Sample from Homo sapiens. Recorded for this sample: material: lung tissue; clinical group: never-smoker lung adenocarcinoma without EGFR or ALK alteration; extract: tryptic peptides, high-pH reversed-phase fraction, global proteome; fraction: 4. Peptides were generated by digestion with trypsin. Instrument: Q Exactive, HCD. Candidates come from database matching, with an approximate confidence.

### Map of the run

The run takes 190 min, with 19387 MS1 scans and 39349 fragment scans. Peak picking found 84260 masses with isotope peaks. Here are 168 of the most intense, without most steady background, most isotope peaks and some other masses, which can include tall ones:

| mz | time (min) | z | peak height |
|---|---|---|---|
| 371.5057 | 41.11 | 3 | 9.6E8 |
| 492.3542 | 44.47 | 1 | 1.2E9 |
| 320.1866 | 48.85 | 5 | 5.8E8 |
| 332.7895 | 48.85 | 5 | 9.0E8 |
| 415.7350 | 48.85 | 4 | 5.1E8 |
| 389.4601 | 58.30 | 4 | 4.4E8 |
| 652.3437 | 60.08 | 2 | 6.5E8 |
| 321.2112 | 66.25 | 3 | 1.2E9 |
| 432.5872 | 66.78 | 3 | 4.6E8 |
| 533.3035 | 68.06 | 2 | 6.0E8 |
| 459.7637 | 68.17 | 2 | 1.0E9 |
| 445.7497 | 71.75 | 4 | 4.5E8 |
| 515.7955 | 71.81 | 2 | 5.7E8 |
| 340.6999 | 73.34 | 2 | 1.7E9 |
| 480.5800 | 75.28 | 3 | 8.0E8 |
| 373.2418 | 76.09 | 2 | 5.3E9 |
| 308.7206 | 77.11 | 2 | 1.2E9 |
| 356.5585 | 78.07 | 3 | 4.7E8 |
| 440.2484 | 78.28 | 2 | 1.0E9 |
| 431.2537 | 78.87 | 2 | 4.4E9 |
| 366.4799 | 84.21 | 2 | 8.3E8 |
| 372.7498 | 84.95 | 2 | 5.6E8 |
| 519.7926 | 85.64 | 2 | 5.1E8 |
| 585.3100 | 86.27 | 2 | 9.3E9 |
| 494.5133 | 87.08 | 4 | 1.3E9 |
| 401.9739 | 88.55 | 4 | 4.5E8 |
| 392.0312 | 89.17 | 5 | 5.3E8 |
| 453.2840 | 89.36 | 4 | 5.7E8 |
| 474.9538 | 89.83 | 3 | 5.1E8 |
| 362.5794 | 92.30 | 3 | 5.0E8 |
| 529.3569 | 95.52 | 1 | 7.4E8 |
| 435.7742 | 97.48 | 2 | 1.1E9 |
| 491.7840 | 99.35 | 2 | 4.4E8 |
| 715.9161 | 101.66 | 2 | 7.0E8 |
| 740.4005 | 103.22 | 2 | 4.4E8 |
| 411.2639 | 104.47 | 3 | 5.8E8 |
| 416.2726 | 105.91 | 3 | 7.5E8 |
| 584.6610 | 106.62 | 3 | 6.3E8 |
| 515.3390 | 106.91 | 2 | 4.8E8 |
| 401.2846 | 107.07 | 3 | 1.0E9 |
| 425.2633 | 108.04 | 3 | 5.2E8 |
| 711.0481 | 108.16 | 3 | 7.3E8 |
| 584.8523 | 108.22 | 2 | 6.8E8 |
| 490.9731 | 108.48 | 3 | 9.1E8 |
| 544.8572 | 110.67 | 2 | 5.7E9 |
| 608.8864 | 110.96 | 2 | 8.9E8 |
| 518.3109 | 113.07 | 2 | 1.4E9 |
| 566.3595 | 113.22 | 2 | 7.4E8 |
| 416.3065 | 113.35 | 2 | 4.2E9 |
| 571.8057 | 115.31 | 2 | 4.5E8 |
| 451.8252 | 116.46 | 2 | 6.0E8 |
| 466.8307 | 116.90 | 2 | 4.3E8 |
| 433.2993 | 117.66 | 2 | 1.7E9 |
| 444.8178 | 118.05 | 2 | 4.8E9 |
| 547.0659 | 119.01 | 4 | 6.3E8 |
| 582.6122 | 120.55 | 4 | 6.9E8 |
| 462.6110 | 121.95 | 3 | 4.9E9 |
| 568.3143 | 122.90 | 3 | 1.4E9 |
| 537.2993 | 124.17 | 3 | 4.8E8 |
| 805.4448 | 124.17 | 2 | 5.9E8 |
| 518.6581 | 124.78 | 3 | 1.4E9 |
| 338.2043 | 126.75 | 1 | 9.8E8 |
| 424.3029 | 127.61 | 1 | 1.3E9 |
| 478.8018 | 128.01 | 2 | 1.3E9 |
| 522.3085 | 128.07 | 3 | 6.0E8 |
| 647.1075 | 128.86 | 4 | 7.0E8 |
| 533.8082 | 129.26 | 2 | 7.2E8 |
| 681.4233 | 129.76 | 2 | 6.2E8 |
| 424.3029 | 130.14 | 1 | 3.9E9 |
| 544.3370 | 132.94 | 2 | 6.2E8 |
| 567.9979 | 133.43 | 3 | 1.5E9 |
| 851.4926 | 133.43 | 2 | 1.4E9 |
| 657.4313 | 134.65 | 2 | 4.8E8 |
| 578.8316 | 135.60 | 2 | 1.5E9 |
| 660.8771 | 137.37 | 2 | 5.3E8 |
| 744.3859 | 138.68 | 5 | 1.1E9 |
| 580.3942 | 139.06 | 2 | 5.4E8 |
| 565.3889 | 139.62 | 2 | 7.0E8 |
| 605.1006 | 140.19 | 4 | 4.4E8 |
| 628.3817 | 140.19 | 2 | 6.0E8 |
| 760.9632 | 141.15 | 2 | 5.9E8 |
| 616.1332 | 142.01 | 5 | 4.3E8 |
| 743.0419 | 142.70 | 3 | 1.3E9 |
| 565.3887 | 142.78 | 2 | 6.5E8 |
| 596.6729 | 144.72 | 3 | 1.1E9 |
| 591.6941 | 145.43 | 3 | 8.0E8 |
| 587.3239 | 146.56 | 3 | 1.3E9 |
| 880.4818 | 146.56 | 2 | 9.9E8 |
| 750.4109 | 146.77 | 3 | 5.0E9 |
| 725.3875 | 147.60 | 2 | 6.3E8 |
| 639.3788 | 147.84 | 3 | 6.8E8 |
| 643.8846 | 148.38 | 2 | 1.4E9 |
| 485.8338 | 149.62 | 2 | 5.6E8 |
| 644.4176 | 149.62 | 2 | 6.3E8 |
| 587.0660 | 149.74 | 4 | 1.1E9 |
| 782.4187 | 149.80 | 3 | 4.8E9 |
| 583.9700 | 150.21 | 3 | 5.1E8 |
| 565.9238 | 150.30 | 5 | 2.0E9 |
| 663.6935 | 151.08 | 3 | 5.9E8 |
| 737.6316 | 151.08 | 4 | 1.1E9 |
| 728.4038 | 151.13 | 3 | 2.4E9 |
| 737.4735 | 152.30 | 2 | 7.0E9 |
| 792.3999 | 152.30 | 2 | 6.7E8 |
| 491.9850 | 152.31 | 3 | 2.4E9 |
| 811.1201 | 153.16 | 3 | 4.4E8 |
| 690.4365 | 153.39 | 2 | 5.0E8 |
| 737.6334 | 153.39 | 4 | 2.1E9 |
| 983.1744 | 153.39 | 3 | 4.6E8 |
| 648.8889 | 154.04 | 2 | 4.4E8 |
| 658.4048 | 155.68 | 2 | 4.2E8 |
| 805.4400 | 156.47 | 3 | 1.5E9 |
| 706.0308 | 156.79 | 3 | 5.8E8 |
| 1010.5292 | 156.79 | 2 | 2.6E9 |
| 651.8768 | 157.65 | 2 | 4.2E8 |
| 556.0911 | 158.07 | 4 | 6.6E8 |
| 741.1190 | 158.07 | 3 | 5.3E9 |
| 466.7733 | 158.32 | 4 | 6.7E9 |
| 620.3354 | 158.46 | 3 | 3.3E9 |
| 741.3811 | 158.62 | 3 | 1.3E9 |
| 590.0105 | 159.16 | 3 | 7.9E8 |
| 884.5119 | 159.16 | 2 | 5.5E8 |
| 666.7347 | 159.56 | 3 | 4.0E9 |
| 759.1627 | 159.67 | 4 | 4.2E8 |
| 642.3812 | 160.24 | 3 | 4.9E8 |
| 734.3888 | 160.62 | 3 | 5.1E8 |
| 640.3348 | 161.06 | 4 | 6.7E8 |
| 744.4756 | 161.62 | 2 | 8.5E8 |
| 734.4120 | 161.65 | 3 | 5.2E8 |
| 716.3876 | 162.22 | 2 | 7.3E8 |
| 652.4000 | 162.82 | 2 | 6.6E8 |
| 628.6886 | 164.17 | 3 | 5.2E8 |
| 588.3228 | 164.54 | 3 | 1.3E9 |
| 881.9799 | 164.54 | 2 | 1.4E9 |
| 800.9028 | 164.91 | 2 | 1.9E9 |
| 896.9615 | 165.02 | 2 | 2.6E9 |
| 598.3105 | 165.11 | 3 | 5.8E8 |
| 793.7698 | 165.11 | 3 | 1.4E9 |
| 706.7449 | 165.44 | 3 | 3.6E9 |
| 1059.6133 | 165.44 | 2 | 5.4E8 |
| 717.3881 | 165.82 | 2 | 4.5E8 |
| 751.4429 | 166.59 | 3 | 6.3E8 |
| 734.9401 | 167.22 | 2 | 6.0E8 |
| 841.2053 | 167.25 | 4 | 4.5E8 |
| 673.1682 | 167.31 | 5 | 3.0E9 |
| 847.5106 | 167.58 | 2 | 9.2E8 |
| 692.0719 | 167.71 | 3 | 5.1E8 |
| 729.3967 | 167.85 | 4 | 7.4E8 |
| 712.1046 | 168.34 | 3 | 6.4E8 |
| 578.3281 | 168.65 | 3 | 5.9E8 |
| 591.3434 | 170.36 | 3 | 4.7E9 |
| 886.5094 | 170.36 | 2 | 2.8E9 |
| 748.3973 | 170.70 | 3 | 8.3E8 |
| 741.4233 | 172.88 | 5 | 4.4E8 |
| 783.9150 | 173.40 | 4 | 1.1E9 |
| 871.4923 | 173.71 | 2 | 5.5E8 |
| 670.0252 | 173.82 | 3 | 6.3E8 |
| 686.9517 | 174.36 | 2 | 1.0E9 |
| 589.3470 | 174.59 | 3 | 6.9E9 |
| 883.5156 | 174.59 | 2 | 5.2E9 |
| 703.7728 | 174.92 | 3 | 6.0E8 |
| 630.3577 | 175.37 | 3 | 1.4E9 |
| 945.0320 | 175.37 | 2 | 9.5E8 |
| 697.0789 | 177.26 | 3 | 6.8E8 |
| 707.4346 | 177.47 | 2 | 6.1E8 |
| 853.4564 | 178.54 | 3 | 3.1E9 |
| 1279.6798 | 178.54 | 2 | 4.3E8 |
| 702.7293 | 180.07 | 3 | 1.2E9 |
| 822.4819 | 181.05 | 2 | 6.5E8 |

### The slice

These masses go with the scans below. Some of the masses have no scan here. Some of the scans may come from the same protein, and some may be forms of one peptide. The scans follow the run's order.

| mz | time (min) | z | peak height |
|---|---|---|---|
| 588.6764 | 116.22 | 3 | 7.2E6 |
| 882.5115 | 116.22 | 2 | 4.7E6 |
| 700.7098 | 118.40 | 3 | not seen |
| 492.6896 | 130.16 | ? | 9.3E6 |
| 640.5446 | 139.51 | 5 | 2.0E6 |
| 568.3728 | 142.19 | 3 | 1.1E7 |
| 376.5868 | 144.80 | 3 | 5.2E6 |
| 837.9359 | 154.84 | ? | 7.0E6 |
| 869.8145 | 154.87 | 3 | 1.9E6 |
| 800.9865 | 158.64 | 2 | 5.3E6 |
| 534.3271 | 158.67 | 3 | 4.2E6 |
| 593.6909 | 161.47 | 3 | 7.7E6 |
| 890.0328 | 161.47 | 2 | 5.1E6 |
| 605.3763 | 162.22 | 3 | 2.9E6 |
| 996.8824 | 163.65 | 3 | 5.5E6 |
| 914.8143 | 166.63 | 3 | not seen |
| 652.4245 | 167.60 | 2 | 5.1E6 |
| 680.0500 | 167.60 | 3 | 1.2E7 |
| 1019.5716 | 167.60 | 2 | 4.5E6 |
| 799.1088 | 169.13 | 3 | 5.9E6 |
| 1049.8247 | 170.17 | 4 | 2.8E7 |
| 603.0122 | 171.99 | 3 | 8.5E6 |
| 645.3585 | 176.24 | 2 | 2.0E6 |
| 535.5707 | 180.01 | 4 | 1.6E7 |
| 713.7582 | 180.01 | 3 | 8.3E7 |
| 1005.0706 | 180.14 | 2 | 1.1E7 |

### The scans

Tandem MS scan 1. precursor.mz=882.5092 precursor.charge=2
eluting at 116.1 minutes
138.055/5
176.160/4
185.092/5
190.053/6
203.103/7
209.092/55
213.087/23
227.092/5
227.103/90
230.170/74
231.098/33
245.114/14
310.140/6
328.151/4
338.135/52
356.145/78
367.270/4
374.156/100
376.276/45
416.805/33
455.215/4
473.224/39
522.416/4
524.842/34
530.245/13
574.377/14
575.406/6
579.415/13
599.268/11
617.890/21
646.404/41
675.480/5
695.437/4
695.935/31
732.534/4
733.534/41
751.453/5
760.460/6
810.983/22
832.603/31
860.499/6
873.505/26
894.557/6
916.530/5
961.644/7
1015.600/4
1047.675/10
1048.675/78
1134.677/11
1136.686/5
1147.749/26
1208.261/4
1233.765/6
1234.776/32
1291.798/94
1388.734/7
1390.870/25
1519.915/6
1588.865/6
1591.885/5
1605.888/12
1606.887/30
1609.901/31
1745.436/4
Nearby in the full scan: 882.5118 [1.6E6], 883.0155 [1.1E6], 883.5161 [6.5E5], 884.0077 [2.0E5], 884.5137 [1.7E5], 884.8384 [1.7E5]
Peaks accounted for: 203.103 -> internal-TE-CO | 213.087 -> internal-TE-H2O | 227.103 -> b2-H2O | 230.170 -> tag ion | 231.098 -> internal-TE | 245.114 -> b2 | 356.145 -> b3-H2O | 374.156 -> b3 | 376.276 -> y1 | 455.215 -> b4-H2O | 473.224 -> b4 | 530.245 -> b5 | 574.377 -> y6++ | 599.268 -> b6-H2O | 617.890 -> y7++ | 646.404 -> y8++ | 695.935 -> y9++ | 733.534 -> y2 | 751.453 -> y10-H2O++ | 760.460 -> y10++ | 810.983 -> y11++ | 832.603 -> y3 | 873.505 -> prec-H2O++ | 961.644 -> y4 | 1048.675 -> y5 | 1147.749 -> y6 | 1234.776 -> y7 | 1291.798 -> y8 | 1390.870 -> y9 | 1519.915 -> y10
Best candidate: [+42.0106]-TTEVGSVSEVK[+229.1629]K[+229.1629]
Est. probability: 0.99
Protein: Band 4.1-like protein 2 (EPB41L2, O43491)

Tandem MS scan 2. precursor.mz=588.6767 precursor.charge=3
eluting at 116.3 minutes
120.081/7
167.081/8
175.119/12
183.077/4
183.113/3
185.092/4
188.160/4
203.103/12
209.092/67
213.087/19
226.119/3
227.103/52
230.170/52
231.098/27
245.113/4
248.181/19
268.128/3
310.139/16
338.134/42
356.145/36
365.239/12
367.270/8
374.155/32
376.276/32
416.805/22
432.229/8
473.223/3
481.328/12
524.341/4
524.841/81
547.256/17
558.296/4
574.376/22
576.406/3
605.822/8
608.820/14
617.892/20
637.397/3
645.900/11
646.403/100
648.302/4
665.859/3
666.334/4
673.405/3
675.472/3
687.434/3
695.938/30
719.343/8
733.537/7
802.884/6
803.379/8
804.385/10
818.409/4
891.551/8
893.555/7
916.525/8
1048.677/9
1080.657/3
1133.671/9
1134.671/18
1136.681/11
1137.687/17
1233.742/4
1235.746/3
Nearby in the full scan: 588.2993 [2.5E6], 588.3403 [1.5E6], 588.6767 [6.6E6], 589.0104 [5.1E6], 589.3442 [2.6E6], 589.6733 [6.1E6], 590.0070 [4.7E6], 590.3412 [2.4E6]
Same neutral mass as scan 1, in a different charge state and at about the same time. The peaks in common include that scan's b4, y1, y2, y5, y6++, y7++, y8++ and y9++.
Peaks accounted for: 203.103 -> internal-TE-CO | 213.087 -> internal-TE-H2O | 227.103 -> b2-H2O | 230.170 -> tag ion | 231.098 -> internal-TE | 245.113 -> b2 | 356.145 -> b3-H2O | 367.270 -> y2++ | 374.155 -> b3 | 376.276 -> y1 | 416.805 -> y3++ | 473.223 -> b4 | 481.328 -> y4++ | 524.841 -> y5++ | 574.376 -> y6++ | 617.892 -> y7++ | 637.397 -> y8-H2O++ | 646.403 -> y8++ | 673.405 -> internal-SEVK[+229.1629] | 695.938 -> y9++ | 733.537 -> y2 | 803.379 -> b8 | 1048.677 -> y5
Best candidate: [+42.0106]-TTEVGSVSEVK[+229.1629]K[+229.1629]
Est. probability: 0.99
Protein: Band 4.1-like protein 2 (EPB41L2, O43491)

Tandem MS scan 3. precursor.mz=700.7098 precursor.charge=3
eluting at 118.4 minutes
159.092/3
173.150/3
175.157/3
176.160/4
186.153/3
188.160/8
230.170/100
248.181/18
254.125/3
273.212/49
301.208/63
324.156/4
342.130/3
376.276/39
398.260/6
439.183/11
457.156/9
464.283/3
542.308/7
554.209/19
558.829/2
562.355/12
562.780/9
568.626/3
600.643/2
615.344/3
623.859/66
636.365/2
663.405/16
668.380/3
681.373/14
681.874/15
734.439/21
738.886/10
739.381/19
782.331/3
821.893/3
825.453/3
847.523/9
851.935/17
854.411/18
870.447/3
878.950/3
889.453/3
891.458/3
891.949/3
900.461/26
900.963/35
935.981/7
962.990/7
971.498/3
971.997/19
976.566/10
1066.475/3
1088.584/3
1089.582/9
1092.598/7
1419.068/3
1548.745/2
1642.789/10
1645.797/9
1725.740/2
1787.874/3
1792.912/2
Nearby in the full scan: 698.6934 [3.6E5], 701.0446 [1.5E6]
Peaks accounted for: 159.092 -> immonium W | 230.170 -> tag ion | 273.212 -> a1 | 301.208 -> b1 | 324.156 -> internal-PPE | 342.130 -> internal-PED | 376.276 -> y1 | 398.260 -> b2 | 439.183 -> internal-PPED | 457.156 -> internal-PEDD | 554.209 -> internal-PPEDD | 562.355 -> y2 | 562.780 -> b8++ | 600.643 -> y13+++ | 615.344 -> y8-NH3++ | 623.859 -> y8++ | 663.405 -> y3 | 681.373 -> y9++ | 681.874 -> y9++ 13C | 734.439 -> y4 | 738.886 -> y10++ | 739.381 -> b5 | 847.523 -> y5 | 851.935 -> y12++ | 854.411 -> b6 | 891.458 -> y13-H2O++ | 891.949 -> y13-NH3++ | 900.461 -> y13++ | 900.963 -> y13++ 13C | 976.566 -> y6
Best candidate: [+229.1629]-APPEDDNREIATWK[+229.1629]
Est. probability: 0.99
Protein: CCR4-NOT transcription complex subunit 1 (CNOT1, A5YKK6)

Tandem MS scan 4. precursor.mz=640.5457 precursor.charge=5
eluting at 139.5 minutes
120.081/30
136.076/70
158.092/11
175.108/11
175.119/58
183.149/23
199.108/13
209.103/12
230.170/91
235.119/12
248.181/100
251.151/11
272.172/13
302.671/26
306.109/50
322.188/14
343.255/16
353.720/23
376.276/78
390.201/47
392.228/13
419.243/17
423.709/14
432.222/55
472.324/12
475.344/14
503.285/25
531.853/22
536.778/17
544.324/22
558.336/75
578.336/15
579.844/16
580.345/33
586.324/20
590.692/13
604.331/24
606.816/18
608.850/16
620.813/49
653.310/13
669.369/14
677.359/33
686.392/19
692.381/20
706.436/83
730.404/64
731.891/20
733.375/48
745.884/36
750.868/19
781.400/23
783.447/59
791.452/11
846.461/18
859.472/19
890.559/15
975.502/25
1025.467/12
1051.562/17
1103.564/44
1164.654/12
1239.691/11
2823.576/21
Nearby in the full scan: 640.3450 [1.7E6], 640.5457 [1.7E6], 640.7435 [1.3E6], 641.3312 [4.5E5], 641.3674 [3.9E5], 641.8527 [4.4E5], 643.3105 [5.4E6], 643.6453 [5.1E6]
Peaks accounted for: 158.092 -> y1-NH3 | 175.119 -> y1 | 230.170 -> tag ion | 322.188 -> internal-LHA | 390.201 -> b1 | 392.228 -> y7++ | 419.243 -> internal-HAIP | 503.285 -> b2 | 558.336 -> y5 | 586.324 -> b3-H2O | 604.331 -> b3 | 620.813 -> b8++ | 669.369 -> y6-NH3 | 677.359 -> b9++ | 686.392 -> y6 | 733.375 -> b4 | 745.884 -> b10++ | 781.400 -> b11++ | 783.447 -> y7 | 846.461 -> b5 | 975.502 -> b6 | 1051.562 -> y10-CH4SO | 1103.564 -> b7 | 1164.654 -> y11-CH4SO
Best candidate: [+229.1629]-C[+57.0215]ITELEQHLHAIPPTLAM[+15.9949]NPQAQALR with an M+1 precursor
Est. probability: 0.80
Protein: CCR4-NOT transcription complex subunit 1 (CNOT1, A5YKK6), if the peptide is right

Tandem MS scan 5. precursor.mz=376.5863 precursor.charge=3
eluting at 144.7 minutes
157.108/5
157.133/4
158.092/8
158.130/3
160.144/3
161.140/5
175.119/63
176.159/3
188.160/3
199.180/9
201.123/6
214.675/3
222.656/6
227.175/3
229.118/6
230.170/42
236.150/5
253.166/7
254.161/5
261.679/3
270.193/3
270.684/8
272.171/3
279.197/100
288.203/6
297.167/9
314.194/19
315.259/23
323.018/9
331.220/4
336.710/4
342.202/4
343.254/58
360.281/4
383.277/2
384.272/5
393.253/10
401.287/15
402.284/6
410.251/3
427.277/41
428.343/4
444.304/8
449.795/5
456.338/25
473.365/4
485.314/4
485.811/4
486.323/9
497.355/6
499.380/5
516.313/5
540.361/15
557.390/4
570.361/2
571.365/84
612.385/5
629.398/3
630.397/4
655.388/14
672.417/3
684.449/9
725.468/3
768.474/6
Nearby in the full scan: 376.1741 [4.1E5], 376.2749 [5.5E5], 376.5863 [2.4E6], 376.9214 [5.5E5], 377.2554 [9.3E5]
Peaks accounted for: 157.108 -> y1-H2O | 158.092 -> y1-NH3 | 175.119 -> y1 | 199.180 -> internal-LL-CO | 201.123 -> internal-ID-CO | 222.656 -> y3++ | 227.175 -> internal-LL | 229.118 -> internal-ID | 230.170 -> tag ion | 270.193 -> internal-LR | 270.684 -> y4-NH3++ | 279.197 -> y4++ | 314.194 -> y2-NH3 | 315.259 -> a1 | 331.220 -> y2 | 336.710 -> y5++ | 342.202 -> internal-IDL | 343.254 -> b1 | 383.277 -> internal-LLR | 393.253 -> y6++ | 427.277 -> y3-NH3 | 428.343 -> a2 | 444.304 -> y3 | 456.338 -> b2 | 540.361 -> y4-NH3 | 557.390 -> y4 | 571.365 -> b3 | 655.388 -> y5-NH3 | 672.417 -> y5 | 684.449 -> b4 | 768.474 -> y6-NH3
Best candidate: [+229.1629]-LIDLLRR
Est. probability: 0.99
Protein: Tetratricopeptide repeat protein 21A (TTC21A, Q8NDW8) (or a close relative)

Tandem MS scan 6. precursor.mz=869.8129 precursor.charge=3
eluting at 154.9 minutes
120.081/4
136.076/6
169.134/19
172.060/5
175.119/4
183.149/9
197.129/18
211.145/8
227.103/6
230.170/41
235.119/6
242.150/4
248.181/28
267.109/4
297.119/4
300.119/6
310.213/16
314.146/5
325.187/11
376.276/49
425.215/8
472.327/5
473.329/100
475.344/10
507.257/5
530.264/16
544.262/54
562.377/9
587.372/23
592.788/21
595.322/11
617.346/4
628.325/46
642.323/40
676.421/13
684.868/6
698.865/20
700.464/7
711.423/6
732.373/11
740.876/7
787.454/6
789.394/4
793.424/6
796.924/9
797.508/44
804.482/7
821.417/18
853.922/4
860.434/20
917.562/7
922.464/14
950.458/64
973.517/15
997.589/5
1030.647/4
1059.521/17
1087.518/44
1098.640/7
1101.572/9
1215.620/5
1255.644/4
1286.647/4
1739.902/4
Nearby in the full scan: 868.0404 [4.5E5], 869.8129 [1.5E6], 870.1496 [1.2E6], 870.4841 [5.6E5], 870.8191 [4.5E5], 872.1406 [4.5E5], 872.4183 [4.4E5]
Peaks accounted for: 136.076 -> immonium Y | 230.170 -> tag ion | 376.276 -> y1 | 475.344 -> y2 | 562.377 -> y3 | 617.346 -> b4 | 676.421 -> y4 | 732.373 -> b5 | 787.454 -> y5-NH3 | 804.482 -> y5 | 860.434 -> b6 | 917.562 -> y6 | 973.517 -> b7 | 1030.647 -> y7 | 1101.572 -> b8 | 1215.620 -> b9 | 1286.647 -> b10
Best candidate: [+229.1629]-TGTQDQIQNAQYLLQNSVK[+229.1629]
Est. probability: 0.99
Protein: Heterogeneous nuclear ribonucleoprotein K (HNRNPK, P61978)

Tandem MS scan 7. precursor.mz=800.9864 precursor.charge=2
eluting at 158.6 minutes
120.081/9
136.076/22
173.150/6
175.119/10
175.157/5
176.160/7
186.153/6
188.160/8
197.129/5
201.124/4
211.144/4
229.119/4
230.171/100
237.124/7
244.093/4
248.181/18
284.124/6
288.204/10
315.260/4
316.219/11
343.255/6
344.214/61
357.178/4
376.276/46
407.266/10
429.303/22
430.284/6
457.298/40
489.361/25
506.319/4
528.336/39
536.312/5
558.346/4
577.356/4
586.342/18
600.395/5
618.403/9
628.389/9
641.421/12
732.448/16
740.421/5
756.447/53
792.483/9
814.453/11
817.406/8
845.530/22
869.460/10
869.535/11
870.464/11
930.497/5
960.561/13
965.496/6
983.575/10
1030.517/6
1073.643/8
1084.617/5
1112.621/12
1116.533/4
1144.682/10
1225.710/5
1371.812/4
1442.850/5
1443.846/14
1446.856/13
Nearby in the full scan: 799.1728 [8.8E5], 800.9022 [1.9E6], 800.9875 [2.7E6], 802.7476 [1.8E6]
Peaks accounted for: 201.124 -> internal-LD-CO | 229.119 -> internal-LD | 230.171 -> tag ion | 244.093 -> internal-NE | 316.219 -> a1 | 344.214 -> b1 | 357.178 -> internal-INE | 376.276 -> y1 | 429.303 -> a2 | 457.298 -> b2 | 489.361 -> y2 | 528.336 -> b3 | 600.395 -> y3-H2O | 618.403 -> y3 | 641.421 -> b4 | 732.448 -> y4 | 756.447 -> b5 | 792.483 -> prec-NH3++ | 845.530 -> y5 | 869.535 -> b6 | 960.561 -> y6 | 983.575 -> b7 | 1073.643 -> y7 | 1084.617 -> a8 | 1112.621 -> b8 | 1144.682 -> y8 | 1225.710 -> b9
Best candidate: [+229.1629]-NLALDINELK[+229.1629]
Est. probability: 0.99
Protein: CCR4-NOT transcription complex subunit 1 (CNOT1, A5YKK6)

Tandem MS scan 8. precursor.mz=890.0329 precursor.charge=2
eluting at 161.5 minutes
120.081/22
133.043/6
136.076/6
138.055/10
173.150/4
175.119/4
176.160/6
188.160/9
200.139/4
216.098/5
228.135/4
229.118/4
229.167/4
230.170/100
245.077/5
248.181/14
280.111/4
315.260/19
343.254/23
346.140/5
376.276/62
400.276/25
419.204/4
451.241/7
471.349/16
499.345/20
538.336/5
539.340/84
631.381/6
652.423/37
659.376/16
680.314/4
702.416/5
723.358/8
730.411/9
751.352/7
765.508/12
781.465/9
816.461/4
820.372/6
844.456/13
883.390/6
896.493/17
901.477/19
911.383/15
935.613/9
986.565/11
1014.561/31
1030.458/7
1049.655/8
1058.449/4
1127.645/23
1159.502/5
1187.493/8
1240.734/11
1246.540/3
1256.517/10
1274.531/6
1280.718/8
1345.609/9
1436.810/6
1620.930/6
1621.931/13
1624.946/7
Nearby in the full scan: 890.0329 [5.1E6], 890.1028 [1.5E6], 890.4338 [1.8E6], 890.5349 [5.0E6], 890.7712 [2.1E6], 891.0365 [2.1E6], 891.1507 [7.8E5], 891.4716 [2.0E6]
Peaks accounted for: 133.043 -> immonium C(cam) | 136.076 -> immonium Y | 230.170 -> tag ion | 315.260 -> a1 | 343.254 -> b1 | 376.276 -> y1 | 400.276 -> b2 | 471.349 -> a3 | 499.345 -> b3 | 539.340 -> y2 | 631.381 -> a4 | 652.423 -> y3 | 659.376 -> b4 | 702.416 -> a5 | 730.411 -> b5 | 765.508 -> y4 | 816.461 -> a6 | 844.456 -> b6 | 901.477 -> b7 | 935.613 -> y6 | 986.565 -> a8 | 1014.561 -> b8 | 1049.655 -> y7 | 1127.645 -> b9 | 1240.734 -> b10 | 1280.718 -> y9 | 1436.810 -> y11
Best candidate: [+229.1629]-LGVC[+57.0215]ANGLLIYK[+229.1629]
Est. probability: 0.99
Protein: Band 4.1-like protein 2 (EPB41L2, O43491)

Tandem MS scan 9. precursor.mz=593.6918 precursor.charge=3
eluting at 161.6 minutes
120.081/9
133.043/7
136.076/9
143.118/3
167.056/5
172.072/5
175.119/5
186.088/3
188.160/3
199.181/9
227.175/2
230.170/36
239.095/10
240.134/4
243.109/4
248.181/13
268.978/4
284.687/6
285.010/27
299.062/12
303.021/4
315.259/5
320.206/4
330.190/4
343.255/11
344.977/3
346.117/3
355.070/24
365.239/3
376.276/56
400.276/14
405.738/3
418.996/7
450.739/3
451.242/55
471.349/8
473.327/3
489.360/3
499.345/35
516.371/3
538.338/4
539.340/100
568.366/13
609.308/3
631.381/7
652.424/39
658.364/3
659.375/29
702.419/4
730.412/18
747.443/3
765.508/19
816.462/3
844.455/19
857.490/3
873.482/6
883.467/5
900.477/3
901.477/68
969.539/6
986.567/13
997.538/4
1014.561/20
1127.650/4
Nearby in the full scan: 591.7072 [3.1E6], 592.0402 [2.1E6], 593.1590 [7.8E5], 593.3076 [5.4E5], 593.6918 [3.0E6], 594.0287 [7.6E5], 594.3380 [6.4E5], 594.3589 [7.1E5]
Same neutral mass as scan 8, in a different charge state and at about the same time. Shared peaks include that scan's b6, b7, b8, b9, y1, y2, y3 and y4.
Peaks accounted for: 133.043 -> immonium C(cam) | 136.076 -> immonium Y | 172.072 -> internal-NG | 186.088 -> internal-AN | 199.181 -> internal-LL-CO | 227.175 -> internal-LL | 230.170 -> tag ion | 243.109 -> internal-ANG | 315.259 -> a1 | 343.255 -> b1 | 346.117 -> internal-C[+57.0215]AN | 376.276 -> y1 | 400.276 -> b2 | 471.349 -> a3 | 499.345 -> b3 | 539.340 -> y2 | 631.381 -> a4 | 652.424 -> y3 | 659.375 -> b4 | 702.419 -> a5 | 730.412 -> b5 | 765.508 -> y4 | 816.462 -> a6 | 844.455 -> b6 | 873.482 -> a7 | 883.467 -> b7-H2O | 901.477 -> b7 | 986.567 -> a8 | 997.538 -> b8-NH3 | 1014.561 -> b8 | 1127.650 -> b9
Best candidate: [+229.1629]-LGVC[+57.0215]ANGLLIYK[+229.1629]
Est. probability: 0.99
Protein: Band 4.1-like protein 2 (EPB41L2, O43491)

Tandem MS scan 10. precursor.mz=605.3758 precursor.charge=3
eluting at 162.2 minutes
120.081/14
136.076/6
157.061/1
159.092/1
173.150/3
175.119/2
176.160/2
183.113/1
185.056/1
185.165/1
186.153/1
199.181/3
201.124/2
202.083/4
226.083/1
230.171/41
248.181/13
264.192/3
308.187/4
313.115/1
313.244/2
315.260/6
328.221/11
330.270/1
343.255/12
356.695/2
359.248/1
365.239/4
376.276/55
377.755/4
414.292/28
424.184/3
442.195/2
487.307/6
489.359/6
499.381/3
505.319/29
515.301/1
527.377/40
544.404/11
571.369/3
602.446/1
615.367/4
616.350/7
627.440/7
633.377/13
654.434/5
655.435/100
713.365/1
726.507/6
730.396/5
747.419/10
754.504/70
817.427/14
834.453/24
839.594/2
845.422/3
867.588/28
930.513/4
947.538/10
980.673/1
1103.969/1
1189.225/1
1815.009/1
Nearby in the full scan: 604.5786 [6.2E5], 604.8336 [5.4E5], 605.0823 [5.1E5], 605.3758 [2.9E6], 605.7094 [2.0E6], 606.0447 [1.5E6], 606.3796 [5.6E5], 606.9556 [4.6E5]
Peaks accounted for: 183.113 -> internal-IS-H2O | 201.124 -> internal-IS | 202.083 -> internal-SN | 230.171 -> tag ion | 308.187 -> y3-H2O++ | 315.260 -> a1 | 343.255 -> b1 | 359.248 -> y1-NH3 | 376.276 -> y1 | 414.292 -> b2 | 487.307 -> y2-H2O | 499.381 -> a3 | 505.319 -> y2 | 527.377 -> b3 | 615.367 -> y3-H2O | 616.350 -> y3-NH3 | 627.440 -> a4 | 633.377 -> y3 | 655.435 -> b4 | 726.507 -> a5 | 730.396 -> y4-NH3 | 747.419 -> y4 | 754.504 -> b5 | 817.427 -> y5-NH3 | 834.453 -> y5 | 839.594 -> a6 | 867.588 -> b6 | 930.513 -> y6-NH3 | 947.538 -> y6 | 980.673 -> b7
Best candidate: [+229.1629]-IALQVLISNQEK[+229.1629]
Est. probability: 0.99
Protein: Importin-7 (IPO7, O95373)

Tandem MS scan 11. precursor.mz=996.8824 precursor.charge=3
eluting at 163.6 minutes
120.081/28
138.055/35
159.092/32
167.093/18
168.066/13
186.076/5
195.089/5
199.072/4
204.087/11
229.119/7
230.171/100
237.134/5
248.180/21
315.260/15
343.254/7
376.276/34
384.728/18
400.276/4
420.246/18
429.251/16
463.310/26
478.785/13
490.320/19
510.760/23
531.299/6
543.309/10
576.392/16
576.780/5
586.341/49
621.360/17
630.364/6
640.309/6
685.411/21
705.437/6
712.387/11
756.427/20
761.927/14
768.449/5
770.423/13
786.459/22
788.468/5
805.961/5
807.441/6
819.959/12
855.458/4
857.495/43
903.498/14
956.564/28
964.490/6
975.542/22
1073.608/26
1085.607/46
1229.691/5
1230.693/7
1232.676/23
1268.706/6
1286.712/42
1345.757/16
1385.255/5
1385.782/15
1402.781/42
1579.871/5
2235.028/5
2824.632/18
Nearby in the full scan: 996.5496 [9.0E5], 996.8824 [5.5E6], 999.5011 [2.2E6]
Peaks accounted for: 120.081 -> immonium F | 167.093 -> internal-GH-CO | 195.089 -> internal-GH | 229.119 -> internal-VE | 230.171 -> tag ion | 237.134 -> internal-HV | 315.260 -> a1 | 343.254 -> b1 | 376.276 -> y1 | 400.276 -> b2 | 463.310 -> y2 | 576.392 -> y3 | 586.341 -> b4 | 685.411 -> b5 | 705.437 -> y4 | 768.449 -> b6-H2O | 770.423 -> b13++ | 786.459 -> b6 | 788.468 -> y5-CH4SO | 819.959 -> b14++ | 857.495 -> b7 | 903.498 -> y6-CH4SO | 956.564 -> b8 | 975.542 -> prec-CH4SO+++ | 1073.608 -> y8-CH4SO | 1085.607 -> b9 | 1229.691 -> y10-CH4SO | 1230.693 -> y10-CH4SO 13C | 1232.676 -> b10 | 1286.712 -> y11-CH4SO | 1345.757 -> b11 | 1385.782 -> y12-CH4SO | 1402.781 -> b12 | 1579.871 -> y14-CH4SO
Best candidate: [+229.1629]-LGADVTAVEFLGHVGGVGIDM[+15.9949]EISK[+229.1629]
Est. probability: 0.90
Protein: Dihydrolipoyl dehydrogenase, mitochondrial (DLD, P09622)

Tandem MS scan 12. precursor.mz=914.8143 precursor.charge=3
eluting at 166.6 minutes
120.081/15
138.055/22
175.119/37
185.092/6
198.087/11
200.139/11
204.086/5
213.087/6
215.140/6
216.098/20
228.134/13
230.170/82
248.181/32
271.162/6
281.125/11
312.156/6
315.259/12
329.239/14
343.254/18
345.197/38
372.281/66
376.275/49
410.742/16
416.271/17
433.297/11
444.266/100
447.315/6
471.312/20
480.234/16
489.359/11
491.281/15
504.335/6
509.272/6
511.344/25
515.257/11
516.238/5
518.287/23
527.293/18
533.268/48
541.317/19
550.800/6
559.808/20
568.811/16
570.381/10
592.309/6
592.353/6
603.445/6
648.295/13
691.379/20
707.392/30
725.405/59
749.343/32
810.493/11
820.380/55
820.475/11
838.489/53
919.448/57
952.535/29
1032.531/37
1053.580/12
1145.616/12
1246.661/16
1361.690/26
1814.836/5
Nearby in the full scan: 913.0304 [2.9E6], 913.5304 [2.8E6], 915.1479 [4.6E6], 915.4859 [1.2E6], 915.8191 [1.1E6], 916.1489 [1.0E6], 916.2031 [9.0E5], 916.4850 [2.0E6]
Peaks accounted for: 175.119 -> y1 | 185.092 -> internal-PS | 198.087 -> internal-NT-H2O | 200.139 -> internal-IN-CO | 215.140 -> internal-TL | 216.098 -> internal-NT | 228.134 -> internal-IN | 230.170 -> tag ion | 345.197 -> b1 | 416.271 -> a2 | 444.266 -> b2 | 509.272 -> internal-PPSIN | 515.257 -> y4-H2O | 516.238 -> y4-NH3 | 533.268 -> y4 | 541.317 -> b3 | 648.295 -> y5 | 707.392 -> b5-H2O | 725.405 -> b5 | 749.343 -> y6 | 810.493 -> a6 | 820.380 -> y7 | 820.475 -> b6-H2O | 838.489 -> b6 | 919.448 -> y8 | 952.535 -> b7 | 1032.531 -> y9 | 1053.580 -> b8 | 1145.616 -> y10 | 1246.661 -> y11 | 1361.690 -> y12
Best candidate: [+229.1629]-DVPPSINTTNIDTLLVATDQTER
Est. probability: 0.99
Protein: CCR4-NOT transcription complex subunit 1 (CNOT1, A5YKK6)

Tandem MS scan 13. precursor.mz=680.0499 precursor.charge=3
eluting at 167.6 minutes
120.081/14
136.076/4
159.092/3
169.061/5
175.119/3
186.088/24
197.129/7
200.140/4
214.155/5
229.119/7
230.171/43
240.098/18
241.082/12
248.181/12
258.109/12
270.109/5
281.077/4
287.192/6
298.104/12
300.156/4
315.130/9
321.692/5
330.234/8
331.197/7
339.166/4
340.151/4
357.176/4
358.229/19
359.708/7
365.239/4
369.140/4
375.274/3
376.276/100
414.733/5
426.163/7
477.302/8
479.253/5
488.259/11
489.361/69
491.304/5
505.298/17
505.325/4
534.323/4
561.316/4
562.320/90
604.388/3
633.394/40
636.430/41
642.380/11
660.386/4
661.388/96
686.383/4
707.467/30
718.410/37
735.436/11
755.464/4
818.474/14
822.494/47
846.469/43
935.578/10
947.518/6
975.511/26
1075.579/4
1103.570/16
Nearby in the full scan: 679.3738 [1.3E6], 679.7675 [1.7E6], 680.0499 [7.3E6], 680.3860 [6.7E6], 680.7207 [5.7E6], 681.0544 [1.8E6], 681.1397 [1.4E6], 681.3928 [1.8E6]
Peaks accounted for: 120.081 -> immonium F | 186.088 -> internal-GQ | 229.119 -> internal-ID | 230.171 -> tag ion | 240.098 -> internal-QE-H2O | 258.109 -> internal-QE | 287.192 -> b1 | 300.156 -> internal-IDA | 315.130 -> internal-GQE | 330.234 -> a2 | 357.176 -> internal-QID | 358.229 -> b2 | 376.276 -> y1 | 477.302 -> a3 | 489.361 -> y2 | 505.298 -> b3 | 534.323 -> a4 | 562.320 -> b4 | 633.394 -> a5 | 636.430 -> y3 | 661.388 -> b5 | 707.467 -> y4 | 718.410 -> b6 | 818.474 -> a7 | 822.494 -> y5 | 846.469 -> b7 | 935.578 -> y6 | 947.518 -> a8 | 975.511 -> b8 | 1075.579 -> a9 | 1103.570 -> b9
Best candidate: [+229.1629]-GAFGVGQEQIDAFLK[+229.1629]
Est. probability: 0.99
Protein: CCR4-NOT transcription complex subunit 1 (CNOT1, A5YKK6)

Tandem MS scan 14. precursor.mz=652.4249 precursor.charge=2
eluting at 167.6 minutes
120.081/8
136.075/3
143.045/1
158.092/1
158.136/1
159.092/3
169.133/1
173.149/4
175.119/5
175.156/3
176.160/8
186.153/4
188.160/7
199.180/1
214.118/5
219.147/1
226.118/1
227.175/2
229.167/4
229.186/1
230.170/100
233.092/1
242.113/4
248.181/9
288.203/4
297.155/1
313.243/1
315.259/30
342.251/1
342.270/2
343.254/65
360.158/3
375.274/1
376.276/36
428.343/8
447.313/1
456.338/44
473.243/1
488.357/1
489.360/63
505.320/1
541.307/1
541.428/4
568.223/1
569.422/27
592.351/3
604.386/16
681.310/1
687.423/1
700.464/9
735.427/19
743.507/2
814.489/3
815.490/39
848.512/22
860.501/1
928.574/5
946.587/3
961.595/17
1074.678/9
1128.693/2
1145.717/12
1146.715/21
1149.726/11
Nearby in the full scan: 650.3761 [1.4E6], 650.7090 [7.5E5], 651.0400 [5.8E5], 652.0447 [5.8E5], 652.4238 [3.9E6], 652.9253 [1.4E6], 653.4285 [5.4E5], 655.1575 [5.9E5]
Peaks accounted for: 199.180 -> internal-IL-CO | 227.175 -> internal-IL | 230.170 -> tag ion | 315.259 -> a1 | 343.254 -> b1 | 360.158 -> internal-LMD | 376.276 -> y1 | 428.343 -> a2 | 456.338 -> b2 | 473.243 -> internal-ILMD | 489.360 -> y2 | 541.428 -> a3 | 569.422 -> b3 | 604.386 -> y3 | 700.464 -> b4 | 735.427 -> y4 | 815.490 -> b5 | 848.512 -> y5 | 928.574 -> b6 | 961.595 -> y6
Best candidate: [+229.1629]-LILMDLK[+229.1629]
Est. probability: 0.99
Protein: Protein misato homolog 1 (MSTO1, Q9BUK6)

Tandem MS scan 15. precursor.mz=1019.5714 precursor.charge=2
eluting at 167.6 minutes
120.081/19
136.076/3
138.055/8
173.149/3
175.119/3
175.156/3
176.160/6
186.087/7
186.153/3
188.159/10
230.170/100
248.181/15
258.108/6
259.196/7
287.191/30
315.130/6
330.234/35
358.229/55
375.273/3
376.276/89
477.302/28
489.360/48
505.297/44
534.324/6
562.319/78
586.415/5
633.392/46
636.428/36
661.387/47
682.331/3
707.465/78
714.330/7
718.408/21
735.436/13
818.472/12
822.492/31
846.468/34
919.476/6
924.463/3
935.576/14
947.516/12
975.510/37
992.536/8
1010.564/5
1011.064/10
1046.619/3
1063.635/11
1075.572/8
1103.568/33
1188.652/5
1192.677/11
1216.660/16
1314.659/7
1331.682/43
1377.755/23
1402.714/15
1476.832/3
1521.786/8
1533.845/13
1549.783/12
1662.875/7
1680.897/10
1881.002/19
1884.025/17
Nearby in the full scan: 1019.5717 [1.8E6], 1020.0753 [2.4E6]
The same neutral mass as scan 13, in a different charge state and at about the same time. Recurring here: that scan's b8, b9, y1, y2, y3, y4, y5 and y6.
Peaks accounted for: 120.081 -> immonium F | 186.087 -> internal-GQ | 230.170 -> tag ion | 258.108 -> internal-QE | 259.196 -> a1 | 287.191 -> b1 | 315.130 -> internal-GQE | 330.234 -> a2 | 358.229 -> b2 | 376.276 -> y1 | 477.302 -> a3 | 489.360 -> y2 | 505.297 -> b3 | 534.324 -> a4 | 562.319 -> b4 | 633.392 -> a5 | 636.428 -> y3 | 661.387 -> b5 | 707.465 -> y4 | 718.408 -> b6 | 818.472 -> a7 | 822.492 -> y5 | 846.468 -> b7 | 935.576 -> y6 | 947.516 -> a8 | 975.510 -> b8 | 1010.564 -> prec-H2O++ | 1011.064 -> prec-NH3++ | 1063.635 -> y7 | 1075.572 -> a9 | 1103.568 -> b9 | 1188.652 -> a10 | 1192.677 -> y8 | 1216.660 -> b10 | 1314.659 -> b11-NH3 | 1331.682 -> b11 | 1377.755 -> y10 | 1402.714 -> b12 | 1476.832 -> y11 | 1521.786 -> a13 | 1533.845 -> y12 | 1549.783 -> b13 | 1662.875 -> b14
Best candidate: [+229.1629]-GAFGVGQEQIDAFLK[+229.1629]
Est. probability: 0.99
Protein: CCR4-NOT transcription complex subunit 1 (CNOT1, A5YKK6)

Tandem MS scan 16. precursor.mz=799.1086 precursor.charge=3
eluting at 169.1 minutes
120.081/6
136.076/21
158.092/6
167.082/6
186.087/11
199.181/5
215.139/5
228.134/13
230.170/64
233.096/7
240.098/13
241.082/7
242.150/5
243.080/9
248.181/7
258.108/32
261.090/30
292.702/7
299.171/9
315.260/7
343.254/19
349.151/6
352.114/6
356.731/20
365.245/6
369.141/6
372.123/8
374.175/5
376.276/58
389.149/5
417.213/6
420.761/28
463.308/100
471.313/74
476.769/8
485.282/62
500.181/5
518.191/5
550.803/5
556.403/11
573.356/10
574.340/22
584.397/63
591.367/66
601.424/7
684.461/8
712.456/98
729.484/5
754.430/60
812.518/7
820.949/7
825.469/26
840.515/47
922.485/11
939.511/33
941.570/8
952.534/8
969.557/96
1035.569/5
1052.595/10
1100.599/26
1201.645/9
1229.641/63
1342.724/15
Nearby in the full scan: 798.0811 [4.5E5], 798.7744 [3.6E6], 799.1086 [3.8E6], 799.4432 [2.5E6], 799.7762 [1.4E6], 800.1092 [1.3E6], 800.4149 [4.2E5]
Peaks accounted for: none made
Best candidate: unidentified

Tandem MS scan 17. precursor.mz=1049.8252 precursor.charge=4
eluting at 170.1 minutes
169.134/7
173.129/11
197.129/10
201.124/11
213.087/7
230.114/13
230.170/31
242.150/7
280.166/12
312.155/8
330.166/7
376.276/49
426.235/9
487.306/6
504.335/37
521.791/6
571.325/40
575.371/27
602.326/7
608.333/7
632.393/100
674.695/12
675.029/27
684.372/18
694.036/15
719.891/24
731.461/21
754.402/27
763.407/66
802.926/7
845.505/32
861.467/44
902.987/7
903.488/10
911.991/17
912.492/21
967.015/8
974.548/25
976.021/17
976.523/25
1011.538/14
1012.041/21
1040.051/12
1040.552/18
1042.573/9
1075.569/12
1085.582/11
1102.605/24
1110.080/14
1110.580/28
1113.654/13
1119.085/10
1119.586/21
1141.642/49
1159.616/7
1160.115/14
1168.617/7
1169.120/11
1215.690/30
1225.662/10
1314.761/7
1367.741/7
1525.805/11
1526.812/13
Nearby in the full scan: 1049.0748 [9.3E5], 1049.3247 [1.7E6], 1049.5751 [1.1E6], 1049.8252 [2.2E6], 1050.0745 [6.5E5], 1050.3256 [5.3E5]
Peaks accounted for: 169.134 -> internal-VP-CO | 173.129 -> internal-VT-CO | 197.129 -> internal-VP | 201.124 -> internal-VT | 230.114 -> internal-TQ | 230.170 -> tag ion | 242.150 -> internal-IQ | 312.155 -> internal-TVE-H2O | 330.166 -> internal-TVE | 376.276 -> y1 | 426.235 -> internal-PVTQ | 487.306 -> y2-NH3 | 504.335 -> y2 | 521.791 -> b7++ | 571.325 -> b8++ | 575.371 -> y3 | 632.393 -> y4 | 684.372 -> b10++ | 719.891 -> b11++ | 731.461 -> y5 | 754.402 -> b12-H2O++ | 763.407 -> b12++ | 802.926 -> b13-H2O++ | 845.505 -> y6 | 861.467 -> b14++ | 902.987 -> b15-H2O++ | 903.488 -> b15-H2O++ 13C | 911.991 -> b15++ | 912.492 -> b15++ 13C | 967.015 -> b16-H2O++ | 974.548 -> y7 | 976.021 -> b16++ | 976.523 -> b16++ 13C | 1011.538 -> b17++ | 1012.041 -> b17++ 13C | 1040.051 -> b18++ | 1040.552 -> b18++ 13C | 1042.573 -> b7 | 1075.569 -> b19++ | 1085.582 -> y8-NH3 | 1102.605 -> y8 | 1110.080 -> b20-H2O++ | 1110.580 -> b20-NH3++ | 1113.654 -> a8 | 1119.085 -> b20++ | 1119.586 -> b20++ 13C | 1141.642 -> b8 | 1159.616 -> b21-H2O++ | 1160.115 -> b21-NH3++ | 1168.617 -> b21++ | 1169.120 -> b21++ 13C | 1215.690 -> y9 | 1314.761 -> y10 | 1367.741 -> b10 | 1525.805 -> b12 | 1526.812 -> y28++
Best candidate: [+229.1629]-VVEREEAVPEASPVTQAGASVITVETVIQENVGAQK[+229.1629] with an M+3 precursor
Est. probability: 0.99
Protein: Band 4.1-like protein 2 (EPB41L2, O43491)

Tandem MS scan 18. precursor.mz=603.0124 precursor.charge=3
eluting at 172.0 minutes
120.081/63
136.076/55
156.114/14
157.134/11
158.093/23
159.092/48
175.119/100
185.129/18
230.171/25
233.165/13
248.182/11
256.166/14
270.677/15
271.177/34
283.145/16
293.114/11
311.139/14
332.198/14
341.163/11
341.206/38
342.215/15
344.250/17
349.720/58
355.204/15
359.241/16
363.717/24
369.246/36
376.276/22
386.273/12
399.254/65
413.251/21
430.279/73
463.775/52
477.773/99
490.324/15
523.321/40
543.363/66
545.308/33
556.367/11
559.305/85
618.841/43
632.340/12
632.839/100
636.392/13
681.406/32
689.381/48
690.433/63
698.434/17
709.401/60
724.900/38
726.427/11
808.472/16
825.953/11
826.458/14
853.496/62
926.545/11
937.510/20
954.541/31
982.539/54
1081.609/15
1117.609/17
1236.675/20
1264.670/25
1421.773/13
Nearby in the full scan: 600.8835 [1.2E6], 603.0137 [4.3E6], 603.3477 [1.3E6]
Peaks accounted for: 120.081 -> immonium F | 136.076 -> immonium Y | 157.134 -> internal-IA-CO | 158.093 -> y1-NH3 | 159.092 -> immonium W | 175.119 -> y1 | 185.129 -> internal-IA | 230.171 -> tag ion | 256.166 -> internal-IAA | 270.677 -> b3++ | 271.177 -> y2-NH3 | 283.145 -> internal-YF-CO | 293.114 -> internal-EY | 311.139 -> internal-YF | 332.198 -> internal-FIA | 341.163 -> internal-PGW | 342.215 -> y3-NH3 | 355.204 -> b4-NH3++ | 359.241 -> y3 | 363.717 -> b4++ | 386.273 -> b1 | 413.251 -> b5++ | 430.279 -> y4 | 477.773 -> b6++ | 523.321 -> b3-NH3 | 543.363 -> y5 | 559.305 -> b7++ | 632.839 -> b8++ | 689.381 -> b9++ | 690.433 -> y6 | 698.434 -> a4 | 709.401 -> b4-NH3 | 724.900 -> b10++ | 726.427 -> b4 | 808.472 -> b5-NH3 | 853.496 -> y7 | 926.545 -> a6 | 937.510 -> b6-NH3 | 954.541 -> b6 | 982.539 -> y8 | 1081.609 -> y9 | 1117.609 -> b7 | 1236.675 -> a8 | 1264.670 -> b8 | 1421.773 -> y12
Best candidate: [+229.1629]-RPGWVEYFIAALR
Est. probability: 0.99
Protein: Mitochondrial antiviral-signaling protein (MAVS, Q7Z434)

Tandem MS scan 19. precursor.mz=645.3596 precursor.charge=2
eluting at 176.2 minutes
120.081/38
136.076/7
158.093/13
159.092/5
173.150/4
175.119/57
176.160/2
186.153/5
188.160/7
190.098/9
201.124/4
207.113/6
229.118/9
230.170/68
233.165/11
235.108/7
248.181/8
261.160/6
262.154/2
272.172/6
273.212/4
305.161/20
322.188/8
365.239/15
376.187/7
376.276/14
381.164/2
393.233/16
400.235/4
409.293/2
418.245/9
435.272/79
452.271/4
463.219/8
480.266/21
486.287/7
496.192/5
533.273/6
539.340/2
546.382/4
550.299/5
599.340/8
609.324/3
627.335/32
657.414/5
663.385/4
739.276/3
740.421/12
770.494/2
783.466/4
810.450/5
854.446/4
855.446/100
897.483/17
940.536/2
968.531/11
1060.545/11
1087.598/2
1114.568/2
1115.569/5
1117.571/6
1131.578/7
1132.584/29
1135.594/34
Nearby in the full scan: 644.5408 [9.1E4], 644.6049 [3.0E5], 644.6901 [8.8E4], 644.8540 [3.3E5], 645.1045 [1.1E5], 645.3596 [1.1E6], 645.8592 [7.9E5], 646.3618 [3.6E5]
Peaks accounted for: 120.081 -> immonium F | 136.076 -> immonium Y | 158.093 -> y1-NH3 | 175.119 -> y1 | 201.124 -> internal-LD-CO | 207.113 -> internal-SF-CO | 229.118 -> internal-LD | 230.170 -> tag ion | 233.165 -> internal-FL-CO | 235.108 -> internal-SF | 261.160 -> internal-FL | 305.161 -> y2-NH3 | 322.188 -> y2 | 365.239 -> a1 | 376.187 -> internal-FLD | 393.233 -> b1 | 418.245 -> y3-NH3 | 435.272 -> y3 | 452.271 -> a2 | 463.219 -> internal-SFLD | 480.266 -> b2 | 533.273 -> y4-NH3 | 550.299 -> y4 | 599.340 -> a3 | 609.324 -> b3-H2O | 627.335 -> b3 | 663.385 -> y5 | 740.421 -> b4 | 810.450 -> y6 | 855.446 -> b5 | 897.483 -> y7 | 940.536 -> a6 | 968.531 -> b6
Best candidate: [+229.1629]-YSFLDLFR
Est. probability: 0.99
Protein: Solute carrier family 2, facilitated glucose transporter member 10 (SLC2A10, O95528)

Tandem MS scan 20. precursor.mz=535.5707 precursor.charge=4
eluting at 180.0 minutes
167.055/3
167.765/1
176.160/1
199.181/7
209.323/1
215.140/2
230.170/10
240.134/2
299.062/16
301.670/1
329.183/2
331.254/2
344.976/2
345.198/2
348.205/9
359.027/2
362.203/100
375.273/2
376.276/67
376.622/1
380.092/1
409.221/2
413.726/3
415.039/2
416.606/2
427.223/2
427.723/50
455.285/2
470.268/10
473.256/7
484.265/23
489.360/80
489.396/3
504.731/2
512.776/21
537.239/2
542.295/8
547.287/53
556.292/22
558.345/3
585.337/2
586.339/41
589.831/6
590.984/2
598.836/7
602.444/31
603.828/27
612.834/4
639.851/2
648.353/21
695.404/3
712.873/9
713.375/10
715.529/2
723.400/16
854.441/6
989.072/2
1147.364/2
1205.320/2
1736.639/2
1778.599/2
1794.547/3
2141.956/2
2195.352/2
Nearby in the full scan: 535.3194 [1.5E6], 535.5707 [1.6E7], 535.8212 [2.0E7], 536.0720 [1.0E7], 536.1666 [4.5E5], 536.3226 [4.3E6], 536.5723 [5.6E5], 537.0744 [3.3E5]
Peaks accounted for: 230.170 -> tag ion | 329.183 -> internal-GSLA | 345.198 -> b1 | 362.203 -> b5++ | 376.276 -> y1 | 427.723 -> b6++ | 473.256 -> b3 | 484.265 -> b7++ | 489.360 -> y2 | 512.776 -> b8++ | 547.287 -> b9-H2O++ | 556.292 -> b9++ | 558.345 -> a4 | 586.339 -> b4 | 602.444 -> y3 | 603.828 -> b10-H2O++ | 612.834 -> b10++ | 648.353 -> b11++ | 695.404 -> a5 | 712.873 -> b12++ | 713.375 -> b12++ 13C | 715.529 -> y4 | 723.400 -> b5 | 854.441 -> b6
Best candidate: [+229.1629]-DGALHMIGSLAEILLK[+229.1629]
Est. probability: 0.99
Protein: Importin-7 (IPO7, O95373)

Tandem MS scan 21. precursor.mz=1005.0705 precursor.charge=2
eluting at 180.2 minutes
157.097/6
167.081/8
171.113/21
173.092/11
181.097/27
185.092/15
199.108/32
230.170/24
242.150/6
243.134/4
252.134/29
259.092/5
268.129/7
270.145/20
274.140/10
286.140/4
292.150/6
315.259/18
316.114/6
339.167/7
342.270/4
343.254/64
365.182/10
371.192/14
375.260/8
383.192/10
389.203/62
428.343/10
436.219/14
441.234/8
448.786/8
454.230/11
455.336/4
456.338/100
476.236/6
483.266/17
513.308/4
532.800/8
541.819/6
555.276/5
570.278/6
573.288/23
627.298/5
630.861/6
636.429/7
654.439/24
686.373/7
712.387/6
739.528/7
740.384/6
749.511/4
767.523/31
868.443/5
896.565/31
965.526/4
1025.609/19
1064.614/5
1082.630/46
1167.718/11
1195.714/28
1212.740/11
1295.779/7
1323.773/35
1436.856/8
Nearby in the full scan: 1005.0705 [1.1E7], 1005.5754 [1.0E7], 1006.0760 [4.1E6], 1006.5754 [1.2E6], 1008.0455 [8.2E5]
Peaks accounted for: 157.097 -> internal-PS-CO | 167.081 -> internal-PS-H2O | 171.113 -> internal-GL | 173.092 -> y2-H2O | 181.097 -> internal-PT-H2O | 185.092 -> internal-PS | 199.108 -> internal-PT | 230.170 -> tag ion | 242.150 -> internal-LQ | 243.134 -> internal-LE | 252.134 -> internal-PTA-H2O | 259.092 -> internal-EE | 268.129 -> internal-SPT-H2O | 270.145 -> internal-PTA | 274.140 -> y3-H2O | 286.140 -> internal-SPT | 292.150 -> y3 | 315.259 -> a1 | 316.114 -> internal-EEG | 343.254 -> b1 | 371.192 -> y4-H2O | 383.192 -> internal-PSPT | 389.203 -> y4 | 428.343 -> a2 | 441.234 -> internal-PTLE | 454.230 -> internal-PSPTA | 456.338 -> b2 | 476.236 -> y5 | 555.276 -> y6-H2O | 570.278 -> internal-PTLEE | 573.288 -> y6 | 627.298 -> internal-PTLEEG | 636.429 -> b4-H2O | 654.439 -> b4 | 686.373 -> y7 | 739.528 -> a5 | 749.511 -> b5-H2O | 767.523 -> b5 | 896.565 -> b6 | 1025.609 -> b7 | 1064.614 -> b8-H2O | 1082.630 -> b8 | 1167.718 -> a9 | 1195.714 -> b9 | 1295.779 -> a10 | 1323.773 -> b10 | 1436.856 -> b11
Best candidate: [+229.1629]-IIPTLEEGLQLPSPTAT
Est. probability: 0.99
Protein: Heterogeneous nuclear ribonucleoprotein K (HNRNPK, P61978)

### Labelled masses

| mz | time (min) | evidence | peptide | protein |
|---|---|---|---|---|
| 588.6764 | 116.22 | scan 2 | [+42.0106]-TTEVGSVSEVK[+229.1629]K[+229.1629] | EPB41L2 |
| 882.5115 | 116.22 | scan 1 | [+42.0106]-TTEVGSVSEVK[+229.1629]K[+229.1629] | EPB41L2 |
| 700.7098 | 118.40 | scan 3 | [+229.1629]-APPEDDNREIATWK[+229.1629] | CNOT1 |
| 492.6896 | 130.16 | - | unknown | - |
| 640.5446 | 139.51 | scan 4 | [+229.1629]-C[+57.0215]ITELEQHLHAIPPTLAM[+15.9949]NPQAQALR with an M+1 precursor (uncertain) | CNOT1, if the peptide is right |
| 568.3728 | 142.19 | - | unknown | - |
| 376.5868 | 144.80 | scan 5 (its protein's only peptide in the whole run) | [+229.1629]-LIDLLRR | TTC21A (or a close relative) (rests on one peptide) |
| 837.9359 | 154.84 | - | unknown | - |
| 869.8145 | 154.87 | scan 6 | [+229.1629]-TGTQDQIQNAQYLLQNSVK[+229.1629] | HNRNPK |
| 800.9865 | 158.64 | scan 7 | [+229.1629]-NLALDINELK[+229.1629] | CNOT1 |
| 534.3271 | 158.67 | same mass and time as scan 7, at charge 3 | [+229.1629]-NLALDINELK[+229.1629] | CNOT1 |
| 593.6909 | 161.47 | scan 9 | [+229.1629]-LGVC[+57.0215]ANGLLIYK[+229.1629] | EPB41L2 |
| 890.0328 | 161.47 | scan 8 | [+229.1629]-LGVC[+57.0215]ANGLLIYK[+229.1629] | EPB41L2 |
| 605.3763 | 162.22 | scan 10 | [+229.1629]-IALQVLISNQEK[+229.1629] | IPO7 |
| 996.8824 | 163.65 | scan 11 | [+229.1629]-LGADVTAVEFLGHVGGVGIDM[+15.9949]EISK[+229.1629] | DLD |
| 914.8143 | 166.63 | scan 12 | [+229.1629]-DVPPSINTTNIDTLLVATDQTER | CNOT1 |
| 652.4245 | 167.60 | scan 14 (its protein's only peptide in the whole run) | [+229.1629]-LILMDLK[+229.1629] | MSTO1 (rests on one peptide) |
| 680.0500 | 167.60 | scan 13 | [+229.1629]-GAFGVGQEQIDAFLK[+229.1629] | CNOT1 |
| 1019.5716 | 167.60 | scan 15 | [+229.1629]-GAFGVGQEQIDAFLK[+229.1629] | CNOT1 |
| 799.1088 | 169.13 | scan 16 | unknown | - |
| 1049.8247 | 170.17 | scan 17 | [+229.1629]-VVEREEAVPEASPVTQAGASVITVETVIQENVGAQK[+229.1629] with an M+3 precursor | EPB41L2 |
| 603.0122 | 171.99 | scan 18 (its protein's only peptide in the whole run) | [+229.1629]-RPGWVEYFIAALR | MAVS (rests on one peptide) |
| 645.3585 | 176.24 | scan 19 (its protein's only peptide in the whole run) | [+229.1629]-YSFLDLFR | SLC2A10 (rests on one peptide) |
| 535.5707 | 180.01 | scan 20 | [+229.1629]-DGALHMIGSLAEILLK[+229.1629] | IPO7 |
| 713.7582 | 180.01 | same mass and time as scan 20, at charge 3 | [+229.1629]-DGALHMIGSLAEILLK[+229.1629] | IPO7 |
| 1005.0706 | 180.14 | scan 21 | [+229.1629]-IIPTLEEGLQLPSPTAT | HNRNPK |

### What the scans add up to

- Scans 1, 2, 8, 9 and 17: 3 peptides of Band 4.1-like protein 2 (EPB41L2, O43491). These scans cover residues 2-13, 421-432 and 787-822 of its 1005 residues.
- Scans 3, 7, 12, 13 and 15: 4 peptides of CCR4-NOT transcription complex subunit 1 (CNOT1, A5YKK6). These scans cover residues 194-208, 436-449, 1065-1087 and 1289-1298 of its 2376 residues. Scan 4 may belong here too.
- Scans 6 and 21: 2 peptides of Heterogeneous nuclear ribonucleoprotein K (HNRNPK, P61978). These scans cover residues 104-120 and 438-456 of its 463 residues.
- Scans 10 and 20: 2 peptides of Importin-7 (IPO7, O95373). These scans cover residues 430-445 and 519-530 of its 1038 residues.